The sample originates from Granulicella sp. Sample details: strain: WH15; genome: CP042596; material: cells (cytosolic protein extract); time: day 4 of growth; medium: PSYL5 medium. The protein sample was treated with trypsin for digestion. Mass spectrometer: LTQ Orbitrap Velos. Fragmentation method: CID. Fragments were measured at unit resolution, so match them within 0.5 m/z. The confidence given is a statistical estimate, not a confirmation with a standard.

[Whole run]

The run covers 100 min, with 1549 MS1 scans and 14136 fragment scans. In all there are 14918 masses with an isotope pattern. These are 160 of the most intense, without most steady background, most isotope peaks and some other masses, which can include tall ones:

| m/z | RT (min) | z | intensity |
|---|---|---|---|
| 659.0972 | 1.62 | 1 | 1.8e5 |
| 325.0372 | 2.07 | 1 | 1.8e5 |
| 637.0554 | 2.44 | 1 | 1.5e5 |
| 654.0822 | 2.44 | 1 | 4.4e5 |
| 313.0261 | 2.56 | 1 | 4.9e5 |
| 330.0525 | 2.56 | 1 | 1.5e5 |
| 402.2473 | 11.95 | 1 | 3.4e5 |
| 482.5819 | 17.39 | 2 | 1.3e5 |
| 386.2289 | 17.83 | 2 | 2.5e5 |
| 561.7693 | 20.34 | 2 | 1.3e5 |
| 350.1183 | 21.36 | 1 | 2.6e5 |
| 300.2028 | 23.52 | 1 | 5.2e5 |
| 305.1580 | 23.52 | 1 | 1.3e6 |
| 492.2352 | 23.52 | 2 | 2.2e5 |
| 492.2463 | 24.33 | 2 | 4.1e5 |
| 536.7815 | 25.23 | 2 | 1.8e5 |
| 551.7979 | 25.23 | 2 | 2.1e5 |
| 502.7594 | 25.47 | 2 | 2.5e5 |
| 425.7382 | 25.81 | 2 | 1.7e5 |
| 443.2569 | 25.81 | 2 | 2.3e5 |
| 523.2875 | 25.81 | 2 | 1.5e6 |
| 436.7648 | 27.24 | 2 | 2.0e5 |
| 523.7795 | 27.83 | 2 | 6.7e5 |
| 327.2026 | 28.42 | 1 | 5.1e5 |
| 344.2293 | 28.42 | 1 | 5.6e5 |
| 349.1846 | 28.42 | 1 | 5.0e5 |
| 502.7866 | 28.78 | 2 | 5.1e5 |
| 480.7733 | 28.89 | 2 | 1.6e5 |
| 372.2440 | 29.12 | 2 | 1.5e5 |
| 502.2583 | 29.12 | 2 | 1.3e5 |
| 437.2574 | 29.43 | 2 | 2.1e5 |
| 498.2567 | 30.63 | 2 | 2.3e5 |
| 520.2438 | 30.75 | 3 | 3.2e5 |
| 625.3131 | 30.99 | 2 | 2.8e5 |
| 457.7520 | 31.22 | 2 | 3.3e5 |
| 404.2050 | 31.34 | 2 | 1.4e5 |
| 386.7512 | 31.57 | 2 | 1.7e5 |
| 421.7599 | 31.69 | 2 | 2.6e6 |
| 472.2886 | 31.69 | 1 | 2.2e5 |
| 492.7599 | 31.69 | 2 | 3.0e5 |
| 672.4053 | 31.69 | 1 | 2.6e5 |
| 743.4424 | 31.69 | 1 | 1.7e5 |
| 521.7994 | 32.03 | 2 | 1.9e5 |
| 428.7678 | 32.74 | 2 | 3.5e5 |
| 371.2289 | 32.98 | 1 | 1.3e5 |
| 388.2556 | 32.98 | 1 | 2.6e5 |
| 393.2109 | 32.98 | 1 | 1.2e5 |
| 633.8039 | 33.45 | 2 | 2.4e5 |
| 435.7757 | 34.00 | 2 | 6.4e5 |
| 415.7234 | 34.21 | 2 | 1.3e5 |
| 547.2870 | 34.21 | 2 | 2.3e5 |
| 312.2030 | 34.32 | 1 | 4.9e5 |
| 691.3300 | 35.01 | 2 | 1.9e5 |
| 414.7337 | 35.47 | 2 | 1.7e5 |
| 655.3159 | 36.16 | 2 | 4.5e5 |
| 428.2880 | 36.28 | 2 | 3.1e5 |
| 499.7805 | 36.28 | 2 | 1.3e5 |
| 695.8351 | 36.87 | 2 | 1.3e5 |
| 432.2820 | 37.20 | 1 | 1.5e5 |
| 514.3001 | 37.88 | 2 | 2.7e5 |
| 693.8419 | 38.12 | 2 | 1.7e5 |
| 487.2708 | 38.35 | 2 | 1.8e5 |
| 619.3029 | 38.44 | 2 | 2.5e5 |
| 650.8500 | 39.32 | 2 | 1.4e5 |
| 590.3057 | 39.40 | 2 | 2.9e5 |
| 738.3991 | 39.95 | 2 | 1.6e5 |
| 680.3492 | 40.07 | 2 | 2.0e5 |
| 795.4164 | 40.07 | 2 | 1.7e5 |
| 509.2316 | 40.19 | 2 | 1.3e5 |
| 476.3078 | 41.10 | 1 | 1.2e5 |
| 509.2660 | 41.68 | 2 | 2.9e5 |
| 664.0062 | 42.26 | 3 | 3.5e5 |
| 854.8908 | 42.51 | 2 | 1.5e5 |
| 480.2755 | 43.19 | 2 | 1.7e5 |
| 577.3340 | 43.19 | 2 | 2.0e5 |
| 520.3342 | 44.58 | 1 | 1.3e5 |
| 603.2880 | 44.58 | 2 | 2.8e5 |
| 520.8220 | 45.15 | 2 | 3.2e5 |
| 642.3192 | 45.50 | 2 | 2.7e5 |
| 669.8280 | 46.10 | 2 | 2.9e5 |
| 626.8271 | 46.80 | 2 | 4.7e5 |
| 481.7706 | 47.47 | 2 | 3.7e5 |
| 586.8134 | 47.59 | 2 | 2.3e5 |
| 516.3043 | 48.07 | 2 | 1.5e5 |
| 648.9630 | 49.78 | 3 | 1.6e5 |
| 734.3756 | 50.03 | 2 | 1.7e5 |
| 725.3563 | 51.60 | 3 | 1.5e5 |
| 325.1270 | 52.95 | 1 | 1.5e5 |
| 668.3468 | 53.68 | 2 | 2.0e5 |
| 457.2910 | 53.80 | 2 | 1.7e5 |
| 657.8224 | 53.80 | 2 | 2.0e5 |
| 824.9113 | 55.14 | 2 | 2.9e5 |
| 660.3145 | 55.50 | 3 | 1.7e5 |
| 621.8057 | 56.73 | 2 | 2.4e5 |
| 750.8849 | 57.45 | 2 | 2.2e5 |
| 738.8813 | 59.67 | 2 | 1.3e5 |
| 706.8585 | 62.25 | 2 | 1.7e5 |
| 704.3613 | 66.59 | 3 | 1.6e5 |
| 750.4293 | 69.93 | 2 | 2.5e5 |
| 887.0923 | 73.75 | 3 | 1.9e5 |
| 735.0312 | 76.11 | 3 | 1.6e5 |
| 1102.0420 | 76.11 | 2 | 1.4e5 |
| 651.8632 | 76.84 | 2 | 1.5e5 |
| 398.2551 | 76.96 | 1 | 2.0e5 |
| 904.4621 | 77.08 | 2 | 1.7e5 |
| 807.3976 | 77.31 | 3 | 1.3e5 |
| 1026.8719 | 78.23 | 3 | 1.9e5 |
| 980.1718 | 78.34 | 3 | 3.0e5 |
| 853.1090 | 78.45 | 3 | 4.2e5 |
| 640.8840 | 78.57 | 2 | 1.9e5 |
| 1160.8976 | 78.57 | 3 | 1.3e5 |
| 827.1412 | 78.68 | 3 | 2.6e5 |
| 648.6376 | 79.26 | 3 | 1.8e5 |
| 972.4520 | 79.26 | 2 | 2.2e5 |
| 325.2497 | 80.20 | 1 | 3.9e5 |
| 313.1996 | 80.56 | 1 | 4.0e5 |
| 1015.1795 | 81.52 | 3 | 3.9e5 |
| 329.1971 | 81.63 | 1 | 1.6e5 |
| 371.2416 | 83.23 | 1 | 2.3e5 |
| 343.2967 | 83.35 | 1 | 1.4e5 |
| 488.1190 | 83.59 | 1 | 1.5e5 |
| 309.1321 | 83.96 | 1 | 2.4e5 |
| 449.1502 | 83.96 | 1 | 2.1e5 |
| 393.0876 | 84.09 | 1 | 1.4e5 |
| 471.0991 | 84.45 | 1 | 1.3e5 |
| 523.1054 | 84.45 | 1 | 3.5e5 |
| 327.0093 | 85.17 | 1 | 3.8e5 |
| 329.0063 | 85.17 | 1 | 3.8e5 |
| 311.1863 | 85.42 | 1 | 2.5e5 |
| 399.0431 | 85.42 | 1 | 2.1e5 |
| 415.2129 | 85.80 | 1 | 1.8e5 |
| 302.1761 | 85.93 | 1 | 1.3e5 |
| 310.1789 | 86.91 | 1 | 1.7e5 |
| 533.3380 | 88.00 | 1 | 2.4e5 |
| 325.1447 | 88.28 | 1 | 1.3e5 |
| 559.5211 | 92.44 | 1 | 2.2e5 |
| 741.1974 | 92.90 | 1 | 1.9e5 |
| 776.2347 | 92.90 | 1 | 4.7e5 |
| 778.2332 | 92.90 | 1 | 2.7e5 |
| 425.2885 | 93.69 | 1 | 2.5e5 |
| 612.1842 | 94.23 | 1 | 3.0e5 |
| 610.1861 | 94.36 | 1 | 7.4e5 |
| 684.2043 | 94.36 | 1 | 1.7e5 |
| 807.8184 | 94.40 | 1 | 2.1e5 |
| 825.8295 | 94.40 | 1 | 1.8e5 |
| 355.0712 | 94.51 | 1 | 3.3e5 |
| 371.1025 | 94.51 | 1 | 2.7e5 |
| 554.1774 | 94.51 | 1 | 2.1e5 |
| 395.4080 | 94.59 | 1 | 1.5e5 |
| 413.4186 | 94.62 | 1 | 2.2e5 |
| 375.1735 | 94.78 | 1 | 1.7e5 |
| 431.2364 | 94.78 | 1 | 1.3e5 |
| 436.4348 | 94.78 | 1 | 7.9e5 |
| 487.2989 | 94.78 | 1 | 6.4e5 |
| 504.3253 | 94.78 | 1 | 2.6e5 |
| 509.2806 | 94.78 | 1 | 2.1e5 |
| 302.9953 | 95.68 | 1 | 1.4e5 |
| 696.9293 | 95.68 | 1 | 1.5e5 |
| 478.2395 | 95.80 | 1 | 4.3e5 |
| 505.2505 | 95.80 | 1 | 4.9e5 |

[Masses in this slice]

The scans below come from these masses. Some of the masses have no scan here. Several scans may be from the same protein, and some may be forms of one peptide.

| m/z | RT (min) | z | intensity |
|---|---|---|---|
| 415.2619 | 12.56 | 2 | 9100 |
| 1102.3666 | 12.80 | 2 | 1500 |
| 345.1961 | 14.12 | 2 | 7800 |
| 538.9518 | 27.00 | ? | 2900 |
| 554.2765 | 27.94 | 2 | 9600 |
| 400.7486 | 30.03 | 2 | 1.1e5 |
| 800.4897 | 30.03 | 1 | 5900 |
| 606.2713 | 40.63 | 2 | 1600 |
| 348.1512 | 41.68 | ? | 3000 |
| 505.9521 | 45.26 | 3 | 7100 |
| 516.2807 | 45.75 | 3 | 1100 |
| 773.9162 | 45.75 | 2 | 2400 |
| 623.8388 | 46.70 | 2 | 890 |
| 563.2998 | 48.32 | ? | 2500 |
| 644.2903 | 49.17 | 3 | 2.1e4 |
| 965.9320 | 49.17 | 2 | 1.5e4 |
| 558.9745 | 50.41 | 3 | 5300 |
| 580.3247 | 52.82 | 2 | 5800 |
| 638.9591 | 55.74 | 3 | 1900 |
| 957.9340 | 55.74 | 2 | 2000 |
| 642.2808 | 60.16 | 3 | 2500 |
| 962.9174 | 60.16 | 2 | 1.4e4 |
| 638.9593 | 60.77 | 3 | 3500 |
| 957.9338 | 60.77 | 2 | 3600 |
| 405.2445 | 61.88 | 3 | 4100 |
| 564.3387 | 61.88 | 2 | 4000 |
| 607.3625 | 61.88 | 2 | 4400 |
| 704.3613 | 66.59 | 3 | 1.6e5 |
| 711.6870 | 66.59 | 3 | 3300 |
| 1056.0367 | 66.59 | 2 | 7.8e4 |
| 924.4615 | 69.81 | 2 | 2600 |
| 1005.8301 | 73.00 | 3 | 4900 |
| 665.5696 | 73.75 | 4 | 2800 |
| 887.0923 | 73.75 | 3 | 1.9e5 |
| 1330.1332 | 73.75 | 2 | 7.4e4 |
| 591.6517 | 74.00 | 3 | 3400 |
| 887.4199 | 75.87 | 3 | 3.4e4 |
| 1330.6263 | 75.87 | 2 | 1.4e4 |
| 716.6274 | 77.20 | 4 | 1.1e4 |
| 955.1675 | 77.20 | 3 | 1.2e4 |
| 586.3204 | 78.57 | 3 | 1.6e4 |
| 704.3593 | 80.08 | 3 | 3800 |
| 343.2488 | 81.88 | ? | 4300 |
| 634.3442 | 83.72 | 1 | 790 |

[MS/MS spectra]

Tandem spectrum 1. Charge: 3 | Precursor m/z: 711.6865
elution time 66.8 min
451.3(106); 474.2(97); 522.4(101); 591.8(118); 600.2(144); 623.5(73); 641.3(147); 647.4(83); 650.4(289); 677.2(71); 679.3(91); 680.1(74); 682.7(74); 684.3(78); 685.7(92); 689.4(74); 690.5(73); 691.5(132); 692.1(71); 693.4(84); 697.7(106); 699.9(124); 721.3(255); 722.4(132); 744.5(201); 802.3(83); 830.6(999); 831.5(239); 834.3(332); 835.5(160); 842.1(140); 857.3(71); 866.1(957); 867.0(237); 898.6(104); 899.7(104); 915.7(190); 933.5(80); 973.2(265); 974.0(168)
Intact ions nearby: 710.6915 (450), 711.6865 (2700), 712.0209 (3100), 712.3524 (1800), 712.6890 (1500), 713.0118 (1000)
Explained peaks: 830.6 -> y16^2+, 866.1 -> y17^2+, 834.3 -> y7, 650.4 -> y5 or b14^2+, 973.2 -> y19^2+, 721.3 -> y6, 915.7 -> y18^2+, 641.3 -> b14-18^2+, 842.1 -> b18^2+, 722.4 -> y6 M+1, 591.8 -> b13-18^2+, 451.3 -> y3, 898.6 -> b19^2+, 522.4 -> y4, 474.2 -> b5, 802.3 -> y15^2+, 933.5 -> y8
Best hit: TSDVAGDGTTTATVLAQAIYR + a sodium ion in place of a proton (+21.982 Da) (site open), very likely

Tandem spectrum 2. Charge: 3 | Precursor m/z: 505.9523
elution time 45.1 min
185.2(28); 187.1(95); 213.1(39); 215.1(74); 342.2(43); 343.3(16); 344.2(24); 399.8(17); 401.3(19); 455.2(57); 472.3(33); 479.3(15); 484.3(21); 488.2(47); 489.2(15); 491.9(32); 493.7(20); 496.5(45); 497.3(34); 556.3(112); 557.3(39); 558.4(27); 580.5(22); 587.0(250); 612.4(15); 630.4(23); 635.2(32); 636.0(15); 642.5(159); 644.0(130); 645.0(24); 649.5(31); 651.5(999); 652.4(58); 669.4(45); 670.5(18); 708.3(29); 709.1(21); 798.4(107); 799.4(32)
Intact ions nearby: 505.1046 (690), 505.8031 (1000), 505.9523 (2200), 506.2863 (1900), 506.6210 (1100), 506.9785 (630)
Explained peaks: none made
Best hit: none found

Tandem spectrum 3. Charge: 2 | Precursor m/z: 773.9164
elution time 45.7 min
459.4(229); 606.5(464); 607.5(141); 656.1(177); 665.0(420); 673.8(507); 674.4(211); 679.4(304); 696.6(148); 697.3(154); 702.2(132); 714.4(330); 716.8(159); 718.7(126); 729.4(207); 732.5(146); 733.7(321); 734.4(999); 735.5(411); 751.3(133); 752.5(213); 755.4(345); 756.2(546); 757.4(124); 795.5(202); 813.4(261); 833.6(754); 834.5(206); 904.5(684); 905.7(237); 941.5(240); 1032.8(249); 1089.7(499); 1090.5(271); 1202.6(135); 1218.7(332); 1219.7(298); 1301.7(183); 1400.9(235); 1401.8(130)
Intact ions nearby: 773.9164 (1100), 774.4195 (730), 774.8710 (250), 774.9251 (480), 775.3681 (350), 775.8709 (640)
Explained peaks: 734.4 -> y6, 833.6 -> y7, 904.5 -> y8, 673.8 -> y12^2+, 1089.7 -> y10, 606.5 -> y5, 735.5 -> y6 M+1, 1218.7 -> y11, 714.4 -> b7, 1219.7 -> y11 M+1, 1090.5 -> y10 M+1, 813.4 -> b8, 1032.8 -> y9, 941.5 -> b9, 905.7 -> y8 M+1, 1400.9 -> b13, 459.4 -> y4, 834.5 -> y7 M+1, 795.5 -> b8-18, 1301.7 -> b12, 697.3 -> b7-17, 607.5 -> y5 M+1, 1202.6 -> b11, 1401.8 -> b13 M+1
Best hit: SLQEGQAVQFNVVK, near certain

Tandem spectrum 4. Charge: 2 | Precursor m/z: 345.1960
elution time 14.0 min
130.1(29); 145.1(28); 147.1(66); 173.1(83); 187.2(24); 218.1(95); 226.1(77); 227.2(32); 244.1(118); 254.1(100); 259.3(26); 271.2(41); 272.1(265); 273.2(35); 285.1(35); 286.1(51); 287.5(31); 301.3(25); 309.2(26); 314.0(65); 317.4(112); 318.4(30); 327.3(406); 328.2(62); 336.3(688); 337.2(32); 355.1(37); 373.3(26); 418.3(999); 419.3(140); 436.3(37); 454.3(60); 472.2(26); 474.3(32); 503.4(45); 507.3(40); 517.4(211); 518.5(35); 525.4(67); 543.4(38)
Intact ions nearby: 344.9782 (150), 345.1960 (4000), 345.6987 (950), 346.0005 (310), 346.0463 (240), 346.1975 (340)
Explained peaks: 418.3 -> y4, 336.3 -> prec-18^2+, 272.1 -> b3, 517.4 -> y5, 419.3 -> y4 M+1, 244.1 -> a3, 317.4 -> y3, 254.1 -> b3-18, 218.1 -> y2, 173.1 -> b2, 525.4 -> b6-18, 147.1 -> y1, 454.3 -> b5-18, 543.4 -> b6, 355.1 -> b4-18, 518.5 -> y5 M+1, 130.1 -> y1-17, 145.1 -> a2, 472.2 -> b5, 373.3 -> b4
Best hit: DGVTVAK, very likely

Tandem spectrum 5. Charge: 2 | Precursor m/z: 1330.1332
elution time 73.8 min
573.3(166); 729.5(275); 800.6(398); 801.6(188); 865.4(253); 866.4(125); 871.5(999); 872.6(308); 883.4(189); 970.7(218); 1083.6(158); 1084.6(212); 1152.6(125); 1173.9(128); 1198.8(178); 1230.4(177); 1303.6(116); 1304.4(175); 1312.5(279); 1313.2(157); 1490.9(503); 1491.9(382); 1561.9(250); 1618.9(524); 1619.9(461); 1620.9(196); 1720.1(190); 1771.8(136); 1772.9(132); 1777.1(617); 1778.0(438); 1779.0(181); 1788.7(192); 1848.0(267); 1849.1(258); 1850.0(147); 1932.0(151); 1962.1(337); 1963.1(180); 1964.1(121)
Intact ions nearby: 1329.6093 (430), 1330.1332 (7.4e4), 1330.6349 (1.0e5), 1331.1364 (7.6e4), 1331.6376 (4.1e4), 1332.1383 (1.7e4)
Explained peaks: 871.5 -> y9, 1777.1 -> y18, 1618.9 -> y16, 1490.9 -> y14, 1619.9 -> y16 M+1, 1778.0 -> y18 M+1, 800.6 -> y8, 1491.9 -> y14 M+1, 1962.1 -> y20, 872.6 -> y9 M+1, 729.5 -> y7, 1848.0 -> y19, 1849.1 -> y19 M+1, 865.4 -> b8-18, 1561.9 -> y15, 970.7 -> y10, 1720.1 -> y17, 883.4 -> b8, 801.6 -> y8 M+1, 1963.1 -> y20 M+1, 1198.8 -> y12, 1230.4 -> y24^2+, 573.3 -> y5, 1083.6 -> y11, 1771.8 -> b17-17, 1772.9 -> b17-17 M+1, 1152.6 -> b12-17
Best hit: EANYGYNAGTGAYEDLVAAGVIDPTK, near certain

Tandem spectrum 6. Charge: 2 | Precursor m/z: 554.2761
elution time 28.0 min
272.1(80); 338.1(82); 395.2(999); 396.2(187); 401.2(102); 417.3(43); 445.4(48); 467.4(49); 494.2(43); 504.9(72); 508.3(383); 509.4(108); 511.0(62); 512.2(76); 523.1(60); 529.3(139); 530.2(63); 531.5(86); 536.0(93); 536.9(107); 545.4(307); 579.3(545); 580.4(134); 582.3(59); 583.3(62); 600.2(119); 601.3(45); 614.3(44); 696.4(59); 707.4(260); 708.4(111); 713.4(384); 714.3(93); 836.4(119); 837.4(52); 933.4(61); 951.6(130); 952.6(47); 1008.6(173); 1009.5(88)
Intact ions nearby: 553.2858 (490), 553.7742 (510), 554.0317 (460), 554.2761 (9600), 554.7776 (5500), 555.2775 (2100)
Explained peaks: none made
Best hit: unidentified

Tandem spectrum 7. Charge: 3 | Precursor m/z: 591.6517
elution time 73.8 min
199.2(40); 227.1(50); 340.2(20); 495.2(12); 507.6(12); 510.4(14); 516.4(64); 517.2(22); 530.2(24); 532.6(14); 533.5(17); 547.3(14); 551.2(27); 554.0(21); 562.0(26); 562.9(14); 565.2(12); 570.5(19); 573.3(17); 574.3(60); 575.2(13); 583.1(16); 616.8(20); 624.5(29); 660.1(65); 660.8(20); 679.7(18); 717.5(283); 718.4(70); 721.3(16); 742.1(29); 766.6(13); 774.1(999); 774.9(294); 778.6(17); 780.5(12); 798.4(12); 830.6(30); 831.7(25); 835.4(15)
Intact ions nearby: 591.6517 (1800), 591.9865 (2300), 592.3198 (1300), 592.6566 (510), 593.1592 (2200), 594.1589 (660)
Explained peaks: 774.1 -> y14^2+, 717.5 -> y13^2+, 660.1 -> y12^2+, 516.4 -> y14^3+, 227.1 -> b2, 199.2 -> a2, 830.6 -> y15^2+, 624.5 -> y11^2+, 530.2 -> y4, 554.0 -> y15^3+
Best hit: LLLDAM(+15.99)LGDATLFAHR, very likely

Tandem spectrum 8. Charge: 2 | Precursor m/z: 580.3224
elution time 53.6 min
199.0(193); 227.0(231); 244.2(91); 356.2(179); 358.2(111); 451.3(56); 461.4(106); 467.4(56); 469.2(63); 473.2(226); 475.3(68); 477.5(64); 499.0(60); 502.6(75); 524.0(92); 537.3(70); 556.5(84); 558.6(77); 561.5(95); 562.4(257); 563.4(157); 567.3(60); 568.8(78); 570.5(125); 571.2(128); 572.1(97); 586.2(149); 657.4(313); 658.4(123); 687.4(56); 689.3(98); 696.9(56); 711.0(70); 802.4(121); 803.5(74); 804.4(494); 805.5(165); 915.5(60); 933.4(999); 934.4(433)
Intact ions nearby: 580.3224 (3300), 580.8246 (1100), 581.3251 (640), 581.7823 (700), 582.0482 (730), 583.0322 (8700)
Explained peaks: 933.4 -> y8, 804.4 -> y7, 934.4 -> y8 M+1, 657.4 -> y6, 227.0 -> b2 or y2-17, 473.2 -> y4, 199.0 -> a2, 356.2 -> b3, 805.5 -> y7 M+1, 586.2 -> y5, 571.2 -> prec-18^2+, 658.4 -> y6 M+1, 802.4 -> b7, 358.2 -> y3, 524.0 -> y9^2+, 244.2 -> y2, 803.5 -> b7 M+1, 475.3 -> a4, 915.5 -> y8-18, 687.4 -> b6, 467.4 -> y8^2+
Best hit: IIEFALDNPK, near certain

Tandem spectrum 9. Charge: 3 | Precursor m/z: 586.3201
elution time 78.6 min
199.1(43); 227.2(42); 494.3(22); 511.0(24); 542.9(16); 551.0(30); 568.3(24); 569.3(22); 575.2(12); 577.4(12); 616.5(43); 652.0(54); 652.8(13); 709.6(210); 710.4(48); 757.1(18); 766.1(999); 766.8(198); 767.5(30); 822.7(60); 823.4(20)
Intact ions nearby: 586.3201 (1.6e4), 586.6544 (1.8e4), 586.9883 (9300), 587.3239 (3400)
Compared with scan 7, the neutral mass is about 15.99 Da lighter. The peaks in common include scan 7's b2. Moved by the same mass, divided by the ion's charge: scan 7's y11^2+ to 616.5, y12^2+ to 652.0, y13^2+ to 709.6, y14^2+ to 766.1, y14^3+ to 511.0.
Explained peaks: 766.1 -> y14^2+, 709.6 -> y13^2+, 822.7 -> y15^2+, 652.0 -> y12^2+, 199.1 -> a2, 616.5 -> y11^2+, 227.2 -> b2, 551.0 -> y10^2+, 511.0 -> y14^3+, 494.3 -> y9^2+
Best hit: LLLDAMLGDATLFAHR, very likely

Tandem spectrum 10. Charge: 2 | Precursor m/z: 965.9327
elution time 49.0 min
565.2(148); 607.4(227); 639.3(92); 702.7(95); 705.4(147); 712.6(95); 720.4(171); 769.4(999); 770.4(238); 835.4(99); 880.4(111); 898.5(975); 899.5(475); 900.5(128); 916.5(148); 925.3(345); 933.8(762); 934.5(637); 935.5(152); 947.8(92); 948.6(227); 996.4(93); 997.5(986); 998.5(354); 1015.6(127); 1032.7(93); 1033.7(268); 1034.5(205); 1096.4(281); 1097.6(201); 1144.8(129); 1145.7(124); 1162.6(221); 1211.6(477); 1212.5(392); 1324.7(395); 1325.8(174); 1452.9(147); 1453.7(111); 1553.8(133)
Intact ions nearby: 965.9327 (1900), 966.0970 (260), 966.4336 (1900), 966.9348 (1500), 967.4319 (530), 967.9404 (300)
Explained peaks: 769.4 -> y6, 997.5 -> y8, 898.5 -> y7, 934.5 -> b8, 1211.6 -> y10, 899.5 -> y7 M+1, 1324.7 -> y11, 1212.5 -> y10 M+1, 998.5 -> y8 M+1, 1033.7 -> b9, 770.4 -> y6 M+1, 607.4 -> b5, 1162.6 -> b10, 1034.5 -> b9 M+1, 1325.8 -> y11 M+1, 720.4 -> b6, 935.5 -> b8 M+1, 916.5 -> b8-18, 1452.9 -> y12, 1553.8 -> y13, 1015.6 -> b9-18, 880.4 -> y7-18, 1453.7 -> y12 M+1, 835.4 -> b7, 712.6 -> y5
Best hit: TM(+15.99)ETQLDVVEGM(+15.99)QFDR, near certain

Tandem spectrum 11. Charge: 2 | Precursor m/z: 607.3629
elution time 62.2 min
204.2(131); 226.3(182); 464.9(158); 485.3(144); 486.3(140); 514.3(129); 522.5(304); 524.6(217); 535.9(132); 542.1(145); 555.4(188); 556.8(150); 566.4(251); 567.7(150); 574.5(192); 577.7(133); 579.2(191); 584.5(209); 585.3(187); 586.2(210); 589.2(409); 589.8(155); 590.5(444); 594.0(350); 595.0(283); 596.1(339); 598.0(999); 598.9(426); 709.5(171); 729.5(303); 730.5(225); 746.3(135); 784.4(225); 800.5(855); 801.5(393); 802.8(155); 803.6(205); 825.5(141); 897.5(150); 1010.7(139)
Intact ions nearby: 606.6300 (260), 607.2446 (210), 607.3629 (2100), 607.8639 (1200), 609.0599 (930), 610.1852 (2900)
Explained peaks: 598.0 -> prec-18^2+, 800.5 -> y8, 801.5 -> y8 M+1, 522.5 -> y10^2+, 729.5 -> y7, 566.4 -> b6-18, 784.4 -> b8, 584.5 -> b6, 464.9 -> y9^2+, 897.5 -> b9, 485.3 -> b5, 1010.7 -> b10, 204.2 -> y2
Best hit: GIDKAVEAIIGK, near certain

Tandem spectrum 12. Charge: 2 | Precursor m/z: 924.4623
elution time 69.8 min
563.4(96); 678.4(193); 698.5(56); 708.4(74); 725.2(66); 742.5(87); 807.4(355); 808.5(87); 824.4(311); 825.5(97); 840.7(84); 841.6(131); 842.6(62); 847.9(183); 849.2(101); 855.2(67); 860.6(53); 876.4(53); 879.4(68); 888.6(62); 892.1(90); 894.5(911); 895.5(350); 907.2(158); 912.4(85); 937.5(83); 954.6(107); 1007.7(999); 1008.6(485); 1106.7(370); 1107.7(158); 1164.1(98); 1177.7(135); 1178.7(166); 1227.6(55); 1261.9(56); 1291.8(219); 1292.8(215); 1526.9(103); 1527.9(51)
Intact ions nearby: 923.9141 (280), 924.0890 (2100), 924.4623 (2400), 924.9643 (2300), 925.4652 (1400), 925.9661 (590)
Explained peaks: 1007.7 -> y8, 894.5 -> y7, 1008.6 -> y8 M+1, 1106.7 -> y9, 807.4 -> y6, 895.5 -> y7 M+1, 824.4 -> b8-17, 1291.8 -> y11, 1292.8 -> y11 M+1, 678.4 -> y5, 1107.7 -> y9 M+1, 1177.7 -> y10, 841.6 -> b8, 954.6 -> b9, 1526.9 -> b14, 825.5 -> b8-17 M+1, 563.4 -> y4, 808.5 -> y6 M+1, 742.5 -> b7, 937.5 -> b9-17, 842.6 -> b8 M+1, 876.4 -> y7-18, 1527.9 -> b14 M+1
Best hit: LNDDVNAVLSEDQIFR, near certain

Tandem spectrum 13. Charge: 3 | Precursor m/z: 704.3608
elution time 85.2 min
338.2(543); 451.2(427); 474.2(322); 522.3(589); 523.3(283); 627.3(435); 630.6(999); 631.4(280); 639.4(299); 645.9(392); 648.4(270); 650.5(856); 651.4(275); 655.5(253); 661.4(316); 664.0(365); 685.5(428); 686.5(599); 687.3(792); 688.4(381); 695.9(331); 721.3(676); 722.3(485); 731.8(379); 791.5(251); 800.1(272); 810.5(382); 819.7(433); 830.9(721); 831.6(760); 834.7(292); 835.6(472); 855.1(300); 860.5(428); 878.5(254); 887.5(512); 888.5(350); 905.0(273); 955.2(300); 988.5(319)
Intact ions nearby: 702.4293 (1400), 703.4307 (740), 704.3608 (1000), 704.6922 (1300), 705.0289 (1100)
Relative to scan 1, the neutral mass is about 21.98 Da lighter. Recurring here: scan 1's b5, y3, y4, y6 and y7. Shifted by that mass, divided by the ion's charge: scan 1's b18^2+ to 830.9, b19^2+ to 887.5, y16^2+ to 819.7, y17^2+ to 855.1.
Explained peaks: 650.5 -> y5, 830.9 -> b18^2+, 721.3 -> y6, 522.3 -> y4, 338.2 -> y2, 887.5 -> b19^2+, 819.7 -> y16^2+, 451.2 -> y3, 731.8 -> b16^2+, 695.9 -> b15^2+, 474.2 -> b5, 855.1 -> y17^2+, 639.4 -> b14^2+, 834.7 -> y7, 651.4 -> y5 M+1, 878.5 -> b19-18^2+
Best hit: TSDVAGDGTTTATVLAQAIYR, near certain

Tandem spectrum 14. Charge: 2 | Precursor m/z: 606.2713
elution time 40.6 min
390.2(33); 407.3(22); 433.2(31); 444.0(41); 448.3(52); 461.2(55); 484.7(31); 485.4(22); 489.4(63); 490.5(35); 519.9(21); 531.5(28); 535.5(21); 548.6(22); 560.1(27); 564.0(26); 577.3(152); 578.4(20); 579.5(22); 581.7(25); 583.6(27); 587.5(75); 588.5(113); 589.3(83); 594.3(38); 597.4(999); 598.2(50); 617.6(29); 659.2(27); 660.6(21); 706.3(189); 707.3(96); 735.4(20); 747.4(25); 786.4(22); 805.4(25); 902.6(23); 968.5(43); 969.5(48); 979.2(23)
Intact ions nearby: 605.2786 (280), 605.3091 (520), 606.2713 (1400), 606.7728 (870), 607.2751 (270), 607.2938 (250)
Explained peaks: 597.4 -> prec-18^2+, 706.3 -> y5, 577.3 -> y4, 707.3 -> y5 M+1, 489.4 -> b4-17, 448.3 -> y3, 968.5 -> y7, 390.2 -> b3-17, 747.4 -> b6-17, 805.4 -> y6, 407.3 -> b3, 578.4 -> y4 M+1
Best hit: QDYVEESWR, very likely

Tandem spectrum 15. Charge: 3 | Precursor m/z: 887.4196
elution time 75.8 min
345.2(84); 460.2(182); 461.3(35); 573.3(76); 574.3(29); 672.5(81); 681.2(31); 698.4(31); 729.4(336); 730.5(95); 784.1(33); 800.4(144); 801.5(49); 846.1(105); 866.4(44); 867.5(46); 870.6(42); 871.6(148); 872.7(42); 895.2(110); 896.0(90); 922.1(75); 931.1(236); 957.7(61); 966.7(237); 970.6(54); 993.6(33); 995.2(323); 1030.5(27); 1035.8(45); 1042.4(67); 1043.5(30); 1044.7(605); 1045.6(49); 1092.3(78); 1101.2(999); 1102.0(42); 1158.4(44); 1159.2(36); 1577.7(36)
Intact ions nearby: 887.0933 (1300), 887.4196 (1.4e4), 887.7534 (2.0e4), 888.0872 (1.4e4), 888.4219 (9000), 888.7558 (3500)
Relative to scan 5, this peptide measures about 0.99 Da heavier. Recurring here: scan 5's y5, y7, y8, y9 and y10.
Explained peaks: 1101.2 -> b22^2+, 1044.7 -> b21^2+, 729.4 -> y7, 995.2 -> b20^2+, 966.7 -> b19^2+, 931.1 -> b18^2+, 460.2 -> y4, 871.6 -> y9, 800.4 -> y8, 895.2 -> b17^2+, 846.1 -> b16^2+, 730.5 -> y7 M+1, 345.2 -> y3, 672.5 -> y6, 573.3 -> y5, 922.1 -> b18-18^2+, 1042.4 -> b10, 957.7 -> b19-18^2+, 970.6 -> y10, 801.5 -> y8 M+1, 867.5 -> b8-17, 1158.4 -> b23^2+, 866.4 -> b8-18, 872.7 -> y9 M+1, 1577.7 -> b15, 461.3 -> y4 M+1, 698.4 -> b6, 1043.5 -> b10 M+1, 574.3 -> y5 M+1
Best hit: EANYGYN(+0.98)AGTGAYEDLVAAGVIDPTK, toss-up; EAN(+0.98)YGYNAGTGAYEDLVAAGVIDPTK, long shot
The peaks do not settle the modification site.

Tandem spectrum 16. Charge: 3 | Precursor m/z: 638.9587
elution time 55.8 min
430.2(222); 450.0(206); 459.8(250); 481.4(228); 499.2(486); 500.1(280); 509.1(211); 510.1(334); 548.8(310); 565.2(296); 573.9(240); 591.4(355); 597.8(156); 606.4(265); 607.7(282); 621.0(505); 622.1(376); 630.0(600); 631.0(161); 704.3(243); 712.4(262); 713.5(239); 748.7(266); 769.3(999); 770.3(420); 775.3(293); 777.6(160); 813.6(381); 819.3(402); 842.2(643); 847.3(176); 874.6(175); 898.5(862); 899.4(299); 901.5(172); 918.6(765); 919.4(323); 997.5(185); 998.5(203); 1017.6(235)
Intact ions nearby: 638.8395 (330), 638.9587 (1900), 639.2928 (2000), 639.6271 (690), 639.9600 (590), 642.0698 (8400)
Relative to scan 10, this peptide measures about 16.00 Da lighter. Recurring here: scan 10's y5, y6, y7 and y8. Moved by the same mass: scan 10's b5 to 591.4, b6 to 704.3, b7 to 819.3, b8 to 918.6, b9 to 1017.6.
Explained peaks: 769.3 -> y6, 898.5 -> y7, 918.6 -> b8, 842.2 -> y14^2+, 499.2 -> y8^2+, 770.3 -> y6 M+1, 819.3 -> b7, 813.6 -> b14^2+, 591.4 -> b5, 919.4 -> b8 M+1, 548.8 -> y9^2+, 899.4 -> y7 M+1, 565.2 -> y4, 606.4 -> y10^2+, 712.4 -> y5, 459.8 -> b8^2+, 704.3 -> b6, 573.9 -> b10^2+, 1017.6 -> b9, 509.1 -> b9^2+, 450.0 -> y7^2+, 997.5 -> y8, 777.6 -> y13^2+
Best hit: TMETQLDVVEGM(+15.99)QFDR, near certain

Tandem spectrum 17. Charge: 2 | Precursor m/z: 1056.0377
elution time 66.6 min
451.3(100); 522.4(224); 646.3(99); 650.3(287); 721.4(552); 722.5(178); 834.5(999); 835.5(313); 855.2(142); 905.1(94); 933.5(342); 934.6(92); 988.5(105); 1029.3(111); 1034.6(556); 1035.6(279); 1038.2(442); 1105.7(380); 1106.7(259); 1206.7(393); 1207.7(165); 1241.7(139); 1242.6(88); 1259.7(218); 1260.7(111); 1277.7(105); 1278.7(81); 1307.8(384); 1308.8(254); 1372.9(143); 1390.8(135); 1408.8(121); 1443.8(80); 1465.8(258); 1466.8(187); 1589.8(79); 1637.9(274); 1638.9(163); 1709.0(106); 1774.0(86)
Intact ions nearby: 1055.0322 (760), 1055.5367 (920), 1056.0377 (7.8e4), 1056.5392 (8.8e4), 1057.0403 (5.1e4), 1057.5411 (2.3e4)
Same neutral mass as scan 13, at another charge, but 19 min earlier. The peaks in common include scan 13's y3, y4, y5, y6, y7 and y17^2+.
Explained peaks: 834.5 -> y7, 1034.6 -> y9, 721.4 -> y6, 1206.7 -> y11, 1307.8 -> y12, 1105.7 -> y10, 933.5 -> y8, 835.5 -> y7 M+1, 650.3 -> y5, 1035.6 -> y9 M+1, 1637.9 -> y16, 1106.7 -> y10 M+1, 1465.8 -> y14, 1308.8 -> y12 M+1, 522.4 -> y4, 1259.7 -> b14-18, 1466.8 -> y14 M+1, 722.5 -> y6 M+1, 1207.7 -> y11 M+1, 1638.9 -> y16 M+1, 855.2 -> y17^2+, 1390.8 -> b15 or y13-18, 1408.8 -> y13, 1260.7 -> b14-18 M+1, 1709.0 -> y17, 988.5 -> b11-18, 1277.7 -> b14, 451.3 -> y3, 646.3 -> b7, 934.6 -> y8 M+1, 1774.0 -> b19, 1278.7 -> b14 M+1, 1443.8 -> b16-18, 1589.8 -> b17
Best hit: TSDVAGDGTTTATVLAQAIYR, near certain

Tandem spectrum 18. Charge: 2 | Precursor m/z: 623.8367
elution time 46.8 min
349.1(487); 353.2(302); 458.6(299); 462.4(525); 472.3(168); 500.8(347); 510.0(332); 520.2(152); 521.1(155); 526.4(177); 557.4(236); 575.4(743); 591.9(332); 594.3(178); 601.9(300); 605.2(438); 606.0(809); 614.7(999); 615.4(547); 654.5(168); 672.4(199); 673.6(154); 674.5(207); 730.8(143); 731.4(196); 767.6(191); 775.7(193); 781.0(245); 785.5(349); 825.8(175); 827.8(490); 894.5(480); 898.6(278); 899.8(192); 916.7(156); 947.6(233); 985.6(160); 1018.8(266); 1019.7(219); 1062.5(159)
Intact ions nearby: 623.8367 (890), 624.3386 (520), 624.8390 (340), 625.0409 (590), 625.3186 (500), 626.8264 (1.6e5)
Explained peaks: 614.7 -> prec-18^2+, 575.4 -> y5, 462.4 -> y4, 349.1 -> y3, 785.5 -> b8, 510.0 -> y10^2+, 898.6 -> b9, 1018.8 -> y10, 557.4 -> y5-18, 947.6 -> y9, 1019.7 -> y10 M+1, 674.5 -> y6, 672.4 -> b7, 899.8 -> b9 M+1, 767.6 -> b8-18, 472.3 -> b5, 654.5 -> b7-18, 985.6 -> b10
Best hit: IDAGDTVLLSSR, near certain

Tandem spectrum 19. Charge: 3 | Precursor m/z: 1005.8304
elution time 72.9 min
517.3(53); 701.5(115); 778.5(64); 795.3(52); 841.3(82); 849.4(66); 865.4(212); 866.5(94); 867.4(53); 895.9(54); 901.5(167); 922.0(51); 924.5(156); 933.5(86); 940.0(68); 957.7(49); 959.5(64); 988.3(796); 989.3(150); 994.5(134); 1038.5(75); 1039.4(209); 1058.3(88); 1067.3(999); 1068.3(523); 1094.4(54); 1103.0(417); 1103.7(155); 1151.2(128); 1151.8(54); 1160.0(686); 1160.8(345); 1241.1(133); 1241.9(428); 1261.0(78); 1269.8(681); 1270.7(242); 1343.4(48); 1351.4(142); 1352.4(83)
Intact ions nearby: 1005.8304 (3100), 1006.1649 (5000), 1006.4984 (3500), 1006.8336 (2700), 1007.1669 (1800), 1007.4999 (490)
Explained peaks: 1067.3 -> y21^2+, 988.3 -> y19^2+, 1160.0 -> y23^2+, 1269.8 -> y25^2+, 1103.0 -> y22^2+, 865.4 -> b8-18, 901.5 -> y26^3+, 924.5 -> y17^2+, 1351.4 -> y26^2+, 994.5 -> b20^2+, 1241.1 -> y24^2+, 701.5 -> y6, 866.5 -> b8-18 M+1, 1058.3 -> y21-18^2+, 1038.5 -> y20^2+, 959.5 -> y18^2+, 517.3 -> b5-18, 795.3 -> b7-17
Best hit: EANYGYNAGTGAYEDLVAAGVIDPTKVTR, very likely

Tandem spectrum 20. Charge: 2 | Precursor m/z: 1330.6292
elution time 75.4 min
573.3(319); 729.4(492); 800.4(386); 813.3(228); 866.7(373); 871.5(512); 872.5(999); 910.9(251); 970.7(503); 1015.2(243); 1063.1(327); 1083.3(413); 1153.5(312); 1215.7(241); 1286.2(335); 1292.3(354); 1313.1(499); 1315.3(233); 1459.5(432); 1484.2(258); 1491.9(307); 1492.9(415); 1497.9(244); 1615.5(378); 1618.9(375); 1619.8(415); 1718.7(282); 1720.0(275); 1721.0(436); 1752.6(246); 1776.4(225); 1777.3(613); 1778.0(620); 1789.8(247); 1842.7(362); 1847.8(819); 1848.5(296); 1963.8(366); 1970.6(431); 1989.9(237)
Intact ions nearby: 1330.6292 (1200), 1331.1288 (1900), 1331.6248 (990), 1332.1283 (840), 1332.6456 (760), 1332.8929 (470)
Compared with scan 5, the neutral mass is about 0.99 Da heavier. Shared peaks include that scan's y5, y7, y8, y9, y10, y16 and y19.
Explained peaks: 1847.8 -> y19, 871.5 -> y9, 970.7 -> y10, 729.4 -> y7, 1619.8 -> y16 M+1, 800.4 -> y8, 1618.9 -> y16, 1842.7 -> b18-18, 1063.1 -> y21^2+, 573.3 -> y5, 1153.5 -> b12-17, 1789.8 -> b17, 813.3 -> b7
Best hit: EAN(+0.98)YGYNAGTGAYEDLVAAGVIDPTK, toss-up; EANYGYN(+0.98)AGTGAYEDLVAAGVIDPTK, long shot
The peaks do not settle the modification site.

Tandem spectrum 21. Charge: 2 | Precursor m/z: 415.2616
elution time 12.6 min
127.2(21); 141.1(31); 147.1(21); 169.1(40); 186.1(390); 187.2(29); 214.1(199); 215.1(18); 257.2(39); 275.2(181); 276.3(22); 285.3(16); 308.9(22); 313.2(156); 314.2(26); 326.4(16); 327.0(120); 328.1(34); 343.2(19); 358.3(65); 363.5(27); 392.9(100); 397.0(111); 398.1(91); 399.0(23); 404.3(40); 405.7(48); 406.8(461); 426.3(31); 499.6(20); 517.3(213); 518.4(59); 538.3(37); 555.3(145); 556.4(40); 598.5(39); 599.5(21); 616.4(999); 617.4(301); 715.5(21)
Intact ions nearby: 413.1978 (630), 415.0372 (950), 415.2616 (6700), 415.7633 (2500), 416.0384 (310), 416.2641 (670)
Explained peaks: 616.4 -> y5, 186.1 -> a2, 617.4 -> y5 M+1, 517.3 -> y4, 214.1 -> b2, 275.2 -> y2, 313.2 -> b3, 555.3 -> b5, 358.3 -> y6^2+, 518.4 -> y4 M+1, 556.4 -> b5 M+1, 404.3 -> y3, 257.2 -> y2-18, 538.3 -> b5-17, 426.3 -> b4, 308.9 -> y5^2+, 147.1 -> y1, 715.5 -> y6
Best hit: NVVIEKK, near certain

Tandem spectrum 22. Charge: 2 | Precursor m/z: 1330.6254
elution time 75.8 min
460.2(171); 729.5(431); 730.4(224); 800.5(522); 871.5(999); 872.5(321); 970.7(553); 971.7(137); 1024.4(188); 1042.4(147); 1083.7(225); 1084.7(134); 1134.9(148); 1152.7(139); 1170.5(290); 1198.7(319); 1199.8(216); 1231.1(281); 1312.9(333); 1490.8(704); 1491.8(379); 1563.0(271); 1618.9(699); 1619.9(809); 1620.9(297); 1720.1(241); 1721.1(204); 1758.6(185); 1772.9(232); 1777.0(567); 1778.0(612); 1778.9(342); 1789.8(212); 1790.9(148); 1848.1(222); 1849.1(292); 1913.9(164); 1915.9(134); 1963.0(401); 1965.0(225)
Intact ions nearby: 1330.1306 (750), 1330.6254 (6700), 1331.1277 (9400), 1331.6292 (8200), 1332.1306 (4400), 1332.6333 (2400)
Relative to scan 5, this peptide measures about 0.98 Da heavier. Recurring here: scan 5's y9, y10, y11, y12, y14, y16, y18 and y19.
Explained peaks: 871.5 -> y9, 1619.9 -> y16 M+1, 1490.8 -> y14, 1618.9 -> y16, 1778.0 -> y18 M+1, 1777.0 -> y18, 970.7 -> y10, 800.5 -> y8, 729.5 -> y7, 1963.0 -> y20, 1491.8 -> y14 M+1, 872.5 -> y9 M+1, 1198.7 -> y12, 1849.1 -> y19 M+1, 1170.5 -> b12, 1231.1 -> y24^2+, 1083.7 -> y11, 730.4 -> y7 M+1, 1848.1 -> y19, 1199.8 -> y12 M+1, 1789.8 -> b17, 1024.4 -> b10-18, 460.2 -> y4 or b4-18, 1913.9 -> b19-18, 1790.9 -> b17 M+1, 1042.4 -> b10, 971.7 -> y10 M+1, 1084.7 -> y11 M+1
Best hit: EANYGYN(+0.98)AGTGAYEDLVAAGVIDPTK, very likely; EAN(+0.98)YGYNAGTGAYEDLVAAGVIDPTK, long shot
The peaks do not settle the modification site.

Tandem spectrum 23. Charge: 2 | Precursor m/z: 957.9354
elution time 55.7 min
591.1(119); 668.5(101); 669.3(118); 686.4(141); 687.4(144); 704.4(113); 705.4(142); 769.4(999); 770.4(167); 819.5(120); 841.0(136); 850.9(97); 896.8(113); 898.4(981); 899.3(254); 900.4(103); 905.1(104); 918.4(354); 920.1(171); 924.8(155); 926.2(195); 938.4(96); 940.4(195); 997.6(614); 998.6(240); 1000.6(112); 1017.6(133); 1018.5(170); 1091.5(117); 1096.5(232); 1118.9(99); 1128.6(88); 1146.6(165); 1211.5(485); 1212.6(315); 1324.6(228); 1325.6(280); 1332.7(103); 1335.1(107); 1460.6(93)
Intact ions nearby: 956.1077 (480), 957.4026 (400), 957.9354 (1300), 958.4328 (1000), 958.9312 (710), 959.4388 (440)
Same neutral mass as scan 16, in a different charge state and at about the same time. The peaks in common include scan 16's b5, b6, b7, b8, b9, y6, y7 and y8.
Explained peaks: 769.4 -> y6, 898.4 -> y7, 997.6 -> y8, 1211.5 -> y10, 918.4 -> b8, 1212.6 -> y10 M+1, 899.3 -> y7 M+1, 998.6 -> y8 M+1, 1096.5 -> y9, 1324.6 -> y11, 770.4 -> y6 M+1, 1146.6 -> b10, 687.4 -> b6-17, 686.4 -> b6-18, 1017.6 -> b9, 819.5 -> b7, 591.1 -> b5, 704.4 -> b6, 1000.6 -> b9-17, 1332.7 -> b12-18, 1460.6 -> b13-18, 1128.6 -> b10-18
Best hit: TMETQLDVVEGM(+15.99)QFDR, very likely

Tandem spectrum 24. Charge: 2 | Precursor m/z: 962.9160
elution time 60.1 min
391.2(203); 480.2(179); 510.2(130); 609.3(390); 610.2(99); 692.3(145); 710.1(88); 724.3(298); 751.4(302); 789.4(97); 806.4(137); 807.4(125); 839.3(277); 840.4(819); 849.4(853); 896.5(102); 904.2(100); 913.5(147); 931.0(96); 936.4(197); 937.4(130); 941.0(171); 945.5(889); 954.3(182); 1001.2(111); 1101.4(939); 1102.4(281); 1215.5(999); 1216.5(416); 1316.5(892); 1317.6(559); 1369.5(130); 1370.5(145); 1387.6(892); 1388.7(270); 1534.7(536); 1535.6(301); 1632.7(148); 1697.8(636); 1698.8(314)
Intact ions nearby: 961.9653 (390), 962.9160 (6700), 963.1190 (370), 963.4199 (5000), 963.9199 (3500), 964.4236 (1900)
Explained peaks: 1215.5 -> y10, 1101.4 -> y9, 1316.5 -> y11, 1387.6 -> y12, 849.4 -> y14^2+, 840.4 -> y14-18^2+, 1697.8 -> y14, 1317.6 -> y11 M+1, 1534.7 -> y13, 1216.5 -> y10 M+1, 609.3 -> y5 or b5, 1698.8 -> y14 M+1, 1535.6 -> y13 M+1, 724.3 -> y6, 1102.4 -> y9 M+1, 839.3 -> y7, 1388.7 -> y12 M+1, 391.2 -> b3, 936.4 -> y8-18, 954.3 -> y8, 480.2 -> y4, 1632.7 -> b14-17, 913.5 -> y15^2+, 1370.5 -> y12-17, 692.3 -> b6-18, 806.4 -> b7-18, 937.4 -> y8-18 M+1, 510.2 -> a4, 1369.5 -> y12-18
Best hit: VQYFATNFDDDEGFEK, near certain

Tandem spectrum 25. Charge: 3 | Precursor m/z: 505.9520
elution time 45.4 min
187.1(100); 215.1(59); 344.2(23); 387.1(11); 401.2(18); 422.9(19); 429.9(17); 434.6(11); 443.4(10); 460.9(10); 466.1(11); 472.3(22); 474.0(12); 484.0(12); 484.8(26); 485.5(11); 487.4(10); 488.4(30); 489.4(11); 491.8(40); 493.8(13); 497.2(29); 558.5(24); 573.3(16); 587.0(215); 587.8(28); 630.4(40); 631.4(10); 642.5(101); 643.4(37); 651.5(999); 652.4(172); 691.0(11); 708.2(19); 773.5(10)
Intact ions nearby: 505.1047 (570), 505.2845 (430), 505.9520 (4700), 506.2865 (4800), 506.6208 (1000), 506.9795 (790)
Explained peaks: 651.5 -> y12^2+, 587.0 -> y11^2+, 642.5 -> y12-18^2+, 187.1 -> a2, 215.1 -> b2, 491.8 -> y9-18^2+, 630.4 -> y6, 558.5 -> y10^2+, 344.2 -> b3, 631.4 -> y6 M+1
Best hit: TLEGDEKIGASIIR(+14.02), likely; TLEGD(+14.02)EKIGASIIR, long shot
The peaks do not settle the modification site.

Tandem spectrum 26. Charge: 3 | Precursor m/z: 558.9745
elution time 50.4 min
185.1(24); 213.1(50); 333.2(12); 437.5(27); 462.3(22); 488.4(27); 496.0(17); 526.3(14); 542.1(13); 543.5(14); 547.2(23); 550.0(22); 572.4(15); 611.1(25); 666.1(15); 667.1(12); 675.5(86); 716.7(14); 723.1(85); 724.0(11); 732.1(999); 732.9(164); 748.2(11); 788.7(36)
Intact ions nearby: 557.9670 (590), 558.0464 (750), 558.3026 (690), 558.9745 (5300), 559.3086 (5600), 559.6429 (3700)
Explained peaks: 732.1 -> y13^2+, 675.5 -> y12^2+, 723.1 -> y13-18^2+, 213.1 -> b2, 788.7 -> y14^2+, 488.4 -> y13^3+, 611.1 -> y11^2+, 185.1 -> a2, 547.2 -> y10^2+, 462.3 -> y4
Best hit: VIIEKPFGTDLESAR, near certain

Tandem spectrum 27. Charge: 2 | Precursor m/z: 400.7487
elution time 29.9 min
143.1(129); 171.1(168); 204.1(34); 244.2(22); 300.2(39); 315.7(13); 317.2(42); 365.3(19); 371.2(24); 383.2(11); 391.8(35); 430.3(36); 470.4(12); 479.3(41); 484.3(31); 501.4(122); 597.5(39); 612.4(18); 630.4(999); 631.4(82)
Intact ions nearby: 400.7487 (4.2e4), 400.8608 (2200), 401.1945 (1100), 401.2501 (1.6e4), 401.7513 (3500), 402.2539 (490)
Compared with scan 11, this peptide measures about 413.23 Da lighter. Recurring here: scan 11's y2. Moved by the same mass: scan 11's b6 to 171.1 (b2 here), b8 to 371.2 (b4 here), b10 to 597.5 (b6 here).
Explained peaks: 630.4 -> y6, 171.1 -> b2, 143.1 -> a2, 501.4 -> y5, 631.4 -> y6 M+1, 317.2 -> y3, 597.5 -> b6, 430.3 -> y4, 391.8 -> prec-18^2+, 204.1 -> y2, 371.2 -> b4, 612.4 -> y6-18
Best hit: AVEAIIGK, near certain

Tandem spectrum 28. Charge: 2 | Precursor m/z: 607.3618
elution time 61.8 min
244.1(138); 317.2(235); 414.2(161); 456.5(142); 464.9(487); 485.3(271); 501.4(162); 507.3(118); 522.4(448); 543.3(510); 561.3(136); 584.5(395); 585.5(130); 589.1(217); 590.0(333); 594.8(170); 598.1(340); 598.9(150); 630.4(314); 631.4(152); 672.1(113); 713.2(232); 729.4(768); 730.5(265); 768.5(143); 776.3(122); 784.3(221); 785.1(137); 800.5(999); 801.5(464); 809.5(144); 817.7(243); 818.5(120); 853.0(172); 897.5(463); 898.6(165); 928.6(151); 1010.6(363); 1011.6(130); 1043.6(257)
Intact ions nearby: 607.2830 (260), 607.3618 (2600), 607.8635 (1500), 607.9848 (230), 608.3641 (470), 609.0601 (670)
The same precursor as scan 11 and at about the same time. Shared peaks include scan 11's b6, b8, b9, b10, y7, y8, y9^2+ and y10^2+.
Explained peaks: 800.5 -> y8, 729.4 -> y7, 464.9 -> y9^2+, 801.5 -> y8 M+1, 897.5 -> b9, 522.4 -> y10^2+, 584.5 -> b6, 1010.6 -> b10, 598.1 -> prec-18^2+, 630.4 -> y6, 485.3 -> b5, 730.5 -> y7 M+1, 1043.6 -> y10, 317.2 -> y3, 713.2 -> b7, 784.3 -> b8, 898.6 -> b9 M+1, 501.4 -> y5, 414.2 -> b4, 631.4 -> y6 M+1, 928.6 -> y9, 785.1 -> b8 M+1, 585.5 -> b6 M+1, 1011.6 -> b10 M+1
Best hit: GIDKAVEAIIGK, near certain

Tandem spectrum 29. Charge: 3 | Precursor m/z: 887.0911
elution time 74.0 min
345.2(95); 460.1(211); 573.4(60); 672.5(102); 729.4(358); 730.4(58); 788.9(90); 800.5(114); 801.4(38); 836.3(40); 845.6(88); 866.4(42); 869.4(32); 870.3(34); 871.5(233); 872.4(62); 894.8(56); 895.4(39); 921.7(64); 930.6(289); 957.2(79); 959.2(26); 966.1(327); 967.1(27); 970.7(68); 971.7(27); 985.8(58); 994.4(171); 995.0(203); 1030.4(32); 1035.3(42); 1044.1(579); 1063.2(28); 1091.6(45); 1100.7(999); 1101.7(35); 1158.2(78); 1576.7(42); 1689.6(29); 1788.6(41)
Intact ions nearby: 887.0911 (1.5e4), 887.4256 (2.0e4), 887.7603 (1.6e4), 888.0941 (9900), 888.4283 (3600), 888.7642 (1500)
Same neutral mass as scan 5, in a different charge state and at about the same time. Shared peaks include that scan's y5, y7, y8, y9 and y10.
Explained peaks: 1100.7 -> b22^2+, 1044.1 -> b21^2+, 729.4 -> y7, 966.1 -> b19^2+, 930.6 -> b18^2+, 871.5 -> y9, 460.1 -> y4 or b4-18, 994.4 -> b20^2+, 800.5 -> y8, 672.5 -> y6, 345.2 -> y3, 788.9 -> b15^2+, 845.6 -> b16^2+, 957.2 -> b19-18^2+, 1158.2 -> b23^2+, 970.7 -> y10, 921.7 -> b18-18^2+, 872.4 -> y9 M+1, 573.4 -> y5, 730.4 -> y7 M+1, 894.8 -> b17^2+, 866.4 -> b8-17, 1576.7 -> b15, 836.3 -> b16-18^2+, 801.4 -> y8 M+1, 1689.6 -> b16, 1063.2 -> y21^2+, 971.7 -> y10 M+1
Best hit: EANYGYNAGTGAYEDLVAAGVIDPTK, very likely

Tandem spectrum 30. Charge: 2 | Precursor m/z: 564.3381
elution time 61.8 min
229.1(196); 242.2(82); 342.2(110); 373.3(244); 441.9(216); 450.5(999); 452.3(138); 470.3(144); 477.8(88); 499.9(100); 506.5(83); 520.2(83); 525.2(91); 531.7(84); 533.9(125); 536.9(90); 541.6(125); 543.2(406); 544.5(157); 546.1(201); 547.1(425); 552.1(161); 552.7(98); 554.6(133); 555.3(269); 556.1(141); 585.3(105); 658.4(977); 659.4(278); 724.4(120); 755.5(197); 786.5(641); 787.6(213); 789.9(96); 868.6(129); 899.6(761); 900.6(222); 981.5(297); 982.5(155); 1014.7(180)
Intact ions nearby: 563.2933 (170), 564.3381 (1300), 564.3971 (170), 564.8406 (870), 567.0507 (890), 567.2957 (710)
Explained peaks: 450.5 -> y8^2+, 658.4 -> y6, 899.6 -> y8, 786.5 -> y7, 543.2 -> y5, 981.5 -> b9, 659.4 -> y6 M+1, 555.3 -> prec-18^2+, 373.3 -> y3, 900.6 -> y8 M+1, 787.6 -> y7 M+1, 755.5 -> b7, 229.1 -> b2, 1014.7 -> y9, 982.5 -> b9 M+1, 470.3 -> b4, 452.3 -> b4-18, 868.6 -> b8, 342.2 -> b3, 585.3 -> b5, 242.2 -> y2-18
Best hit: LDLQDGILIK, near certain

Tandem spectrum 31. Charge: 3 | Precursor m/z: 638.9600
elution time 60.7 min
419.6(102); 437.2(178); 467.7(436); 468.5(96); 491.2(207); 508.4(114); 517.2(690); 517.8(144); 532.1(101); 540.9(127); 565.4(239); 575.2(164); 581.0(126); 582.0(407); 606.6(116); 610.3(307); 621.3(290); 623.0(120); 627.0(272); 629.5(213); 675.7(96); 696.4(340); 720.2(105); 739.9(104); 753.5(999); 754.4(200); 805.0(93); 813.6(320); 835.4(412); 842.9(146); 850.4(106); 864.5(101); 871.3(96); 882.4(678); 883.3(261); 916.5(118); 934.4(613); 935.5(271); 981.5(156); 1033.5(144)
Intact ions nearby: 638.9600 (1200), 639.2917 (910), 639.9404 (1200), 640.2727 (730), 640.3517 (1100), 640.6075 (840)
Relative to scan 10, this peptide measures about 15.99 Da lighter. Shared peaks include that scan's b6, b7, b8 and b9. Shifted by that mass: that scan's y5 to 696.4, y6 to 753.5, y7 to 882.4, y8 to 981.5.
Explained peaks: 753.5 -> y6, 517.2 -> b9^2+, 882.4 -> y7, 934.4 -> b8, 467.7 -> b8^2+, 835.4 -> b7, 582.0 -> b10^2+, 696.4 -> y5, 813.6 -> b14^2+, 610.3 -> b11^2+, 935.5 -> b8 M+1, 883.3 -> y7 M+1, 565.4 -> y4, 491.2 -> y8^2+, 754.4 -> y6 M+1, 437.2 -> y3, 981.5 -> y8, 1033.5 -> b9, 540.9 -> y9^2+, 916.5 -> b8-18, 508.4 -> b9-18^2+, 720.2 -> b6, 739.9 -> b13^2+, 675.7 -> b12^2+
Best hit: TM(+15.99)ETQLDVVEGMQFDR, near certain

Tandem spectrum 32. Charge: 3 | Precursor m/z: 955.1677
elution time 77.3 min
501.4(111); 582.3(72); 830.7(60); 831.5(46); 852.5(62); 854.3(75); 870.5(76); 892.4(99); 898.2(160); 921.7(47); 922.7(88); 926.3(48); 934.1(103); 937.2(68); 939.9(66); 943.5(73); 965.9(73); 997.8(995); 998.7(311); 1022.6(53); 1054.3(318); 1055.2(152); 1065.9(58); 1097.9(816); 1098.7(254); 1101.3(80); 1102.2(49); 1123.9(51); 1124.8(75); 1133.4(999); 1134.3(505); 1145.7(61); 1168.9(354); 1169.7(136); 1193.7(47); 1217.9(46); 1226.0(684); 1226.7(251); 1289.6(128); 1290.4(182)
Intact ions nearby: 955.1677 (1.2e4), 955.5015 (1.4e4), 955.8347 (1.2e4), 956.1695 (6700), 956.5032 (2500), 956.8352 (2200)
Explained peaks: 1133.4 -> y21^2+, 997.8 -> y18^2+, 1097.9 -> y20^2+, 1226.0 -> y23^2+, 1168.9 -> y22^2+, 1054.3 -> y19^2+, 898.2 -> y25^3+, 1289.6 -> y24^2+, 501.4 -> y4, 870.5 -> b9, 943.5 -> y8, 582.3 -> b6-17, 830.7 -> y7, 921.7 -> y26^3+
Best hit: TALQNAASIAGLM(+15.99)LTTEAM(+15.99)ISEIPEKK, very likely

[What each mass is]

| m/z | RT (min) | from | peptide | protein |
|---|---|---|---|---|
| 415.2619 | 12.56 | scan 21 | NVVIEKK | groEL |
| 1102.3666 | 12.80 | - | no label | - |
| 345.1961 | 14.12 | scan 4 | DGVTVAK | groEL |
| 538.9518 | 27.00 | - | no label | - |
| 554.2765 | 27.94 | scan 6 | no label | - |
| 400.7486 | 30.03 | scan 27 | AVEAIIGK | groEL |
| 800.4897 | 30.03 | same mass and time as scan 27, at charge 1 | AVEAIIGK | groEL |
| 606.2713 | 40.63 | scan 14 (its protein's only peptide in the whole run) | QDYVEESWR | zwf (rests on one peptide) |
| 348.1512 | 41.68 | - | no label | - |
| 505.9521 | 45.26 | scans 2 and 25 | TLEGDEKIGASIIR(+14.02) (uncertain) | a variant or close relative of groEL, if the peptide is right |
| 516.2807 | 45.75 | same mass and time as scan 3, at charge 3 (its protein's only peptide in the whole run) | SLQEGQAVQFNVVK | CspA family cold shock protein (A0A7W7ZB50) (rests on one peptide) |
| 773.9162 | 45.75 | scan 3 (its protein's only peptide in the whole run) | SLQEGQAVQFNVVK | CspA family cold shock protein (A0A7W7ZB50) (rests on one peptide) |
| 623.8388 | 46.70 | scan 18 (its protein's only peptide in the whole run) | IDAGDTVLLSSR | rnj (rests on one peptide) |
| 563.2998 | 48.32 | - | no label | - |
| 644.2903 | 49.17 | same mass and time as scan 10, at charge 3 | TM(+15.99)ETQLDVVEGM(+15.99)QFDR | groEL |
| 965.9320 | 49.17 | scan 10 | TM(+15.99)ETQLDVVEGM(+15.99)QFDR | groEL |
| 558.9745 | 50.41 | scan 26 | VIIEKPFGTDLESAR | zwf |
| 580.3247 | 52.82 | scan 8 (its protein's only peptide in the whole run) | IIEFALDNPK | Radical SAM core domain-containing protein (A0A4Q0T8X0) (rests on one peptide) |
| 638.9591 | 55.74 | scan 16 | TMETQLDVVEGM(+15.99)QFDR | groEL |
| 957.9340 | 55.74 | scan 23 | TMETQLDVVEGM(+15.99)QFDR | groEL |
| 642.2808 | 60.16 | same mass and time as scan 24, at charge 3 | VQYFATNFDDDEGFEK | zwf |
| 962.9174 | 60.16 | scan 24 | VQYFATNFDDDEGFEK | zwf |
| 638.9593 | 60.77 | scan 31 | TM(+15.99)ETQLDVVEGMQFDR | groEL |
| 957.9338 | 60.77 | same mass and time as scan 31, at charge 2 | TM(+15.99)ETQLDVVEGMQFDR | groEL |
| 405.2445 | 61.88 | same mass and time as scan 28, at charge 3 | GIDKAVEAIIGK | groEL |
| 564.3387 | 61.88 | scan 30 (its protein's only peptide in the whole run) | LDLQDGILIK | nicotinate-nucleotide diphosphorylase (carboxylating) (A0A4Q0T2S6) (rests on one peptide) |
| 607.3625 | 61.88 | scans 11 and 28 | GIDKAVEAIIGK | groEL |
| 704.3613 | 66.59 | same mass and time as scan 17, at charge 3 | TSDVAGDGTTTATVLAQAIYR | groEL |
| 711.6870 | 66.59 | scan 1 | TSDVAGDGTTTATVLAQAIYR with a sodium ion in place of a proton (+21.982 Da) (unlocalised) | groEL |
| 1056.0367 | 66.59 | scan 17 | TSDVAGDGTTTATVLAQAIYR | groEL |
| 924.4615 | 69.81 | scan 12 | LNDDVNAVLSEDQIFR | zwf |
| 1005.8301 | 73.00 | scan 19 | EANYGYNAGTGAYEDLVAAGVIDPTKVTR | a variant or close relative of groEL |
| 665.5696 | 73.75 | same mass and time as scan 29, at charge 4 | EANYGYNAGTGAYEDLVAAGVIDPTK | a variant or close relative of groEL |
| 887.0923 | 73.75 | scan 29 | EANYGYNAGTGAYEDLVAAGVIDPTK | a variant or close relative of groEL |
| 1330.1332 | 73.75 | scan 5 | EANYGYNAGTGAYEDLVAAGVIDPTK | a variant or close relative of groEL |
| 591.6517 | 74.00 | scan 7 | LLLDAM(+15.99)LGDATLFAHR | a variant or close relative of zwf |
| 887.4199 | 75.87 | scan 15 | EANYGYN(+0.98)AGTGAYEDLVAAGVIDPTK (uncertain) | a variant or close relative of groEL, if the peptide is right |
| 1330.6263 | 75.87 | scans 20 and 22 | EANYGYN(+0.98)AGTGAYEDLVAAGVIDPTK (site uncertain) | a variant or close relative of groEL |
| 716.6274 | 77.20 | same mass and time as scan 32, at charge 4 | TALQNAASIAGLM(+15.99)LTTEAM(+15.99)ISEIPEKK | a variant or close relative of groEL |
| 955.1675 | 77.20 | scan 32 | TALQNAASIAGLM(+15.99)LTTEAM(+15.99)ISEIPEKK | a variant or close relative of groEL |
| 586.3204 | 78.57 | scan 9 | LLLDAMLGDATLFAHR | a variant or close relative of zwf |
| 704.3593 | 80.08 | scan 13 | TSDVAGDGTTTATVLAQAIYR | groEL |
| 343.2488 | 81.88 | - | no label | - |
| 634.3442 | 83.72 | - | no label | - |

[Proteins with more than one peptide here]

- Scans 1, 4, 5, 10, 11, 13, 16, 17, 19, 20, 21, 22, 23, 27, 28, 29, 31 and 32: 9 peptides of Chaperonin GroEL (groEL, A0A7W8E5M3, Granulicella aggregans) or of its close relatives. Scans 15 and 25 may belong here too.
- Scans 7, 9, 12, 24 and 26: 4 peptides of Glucose-6-phosphate 1-dehydrogenase (zwf, A0A7W7ZGD6, Granulicella aggregans) or of its close relatives.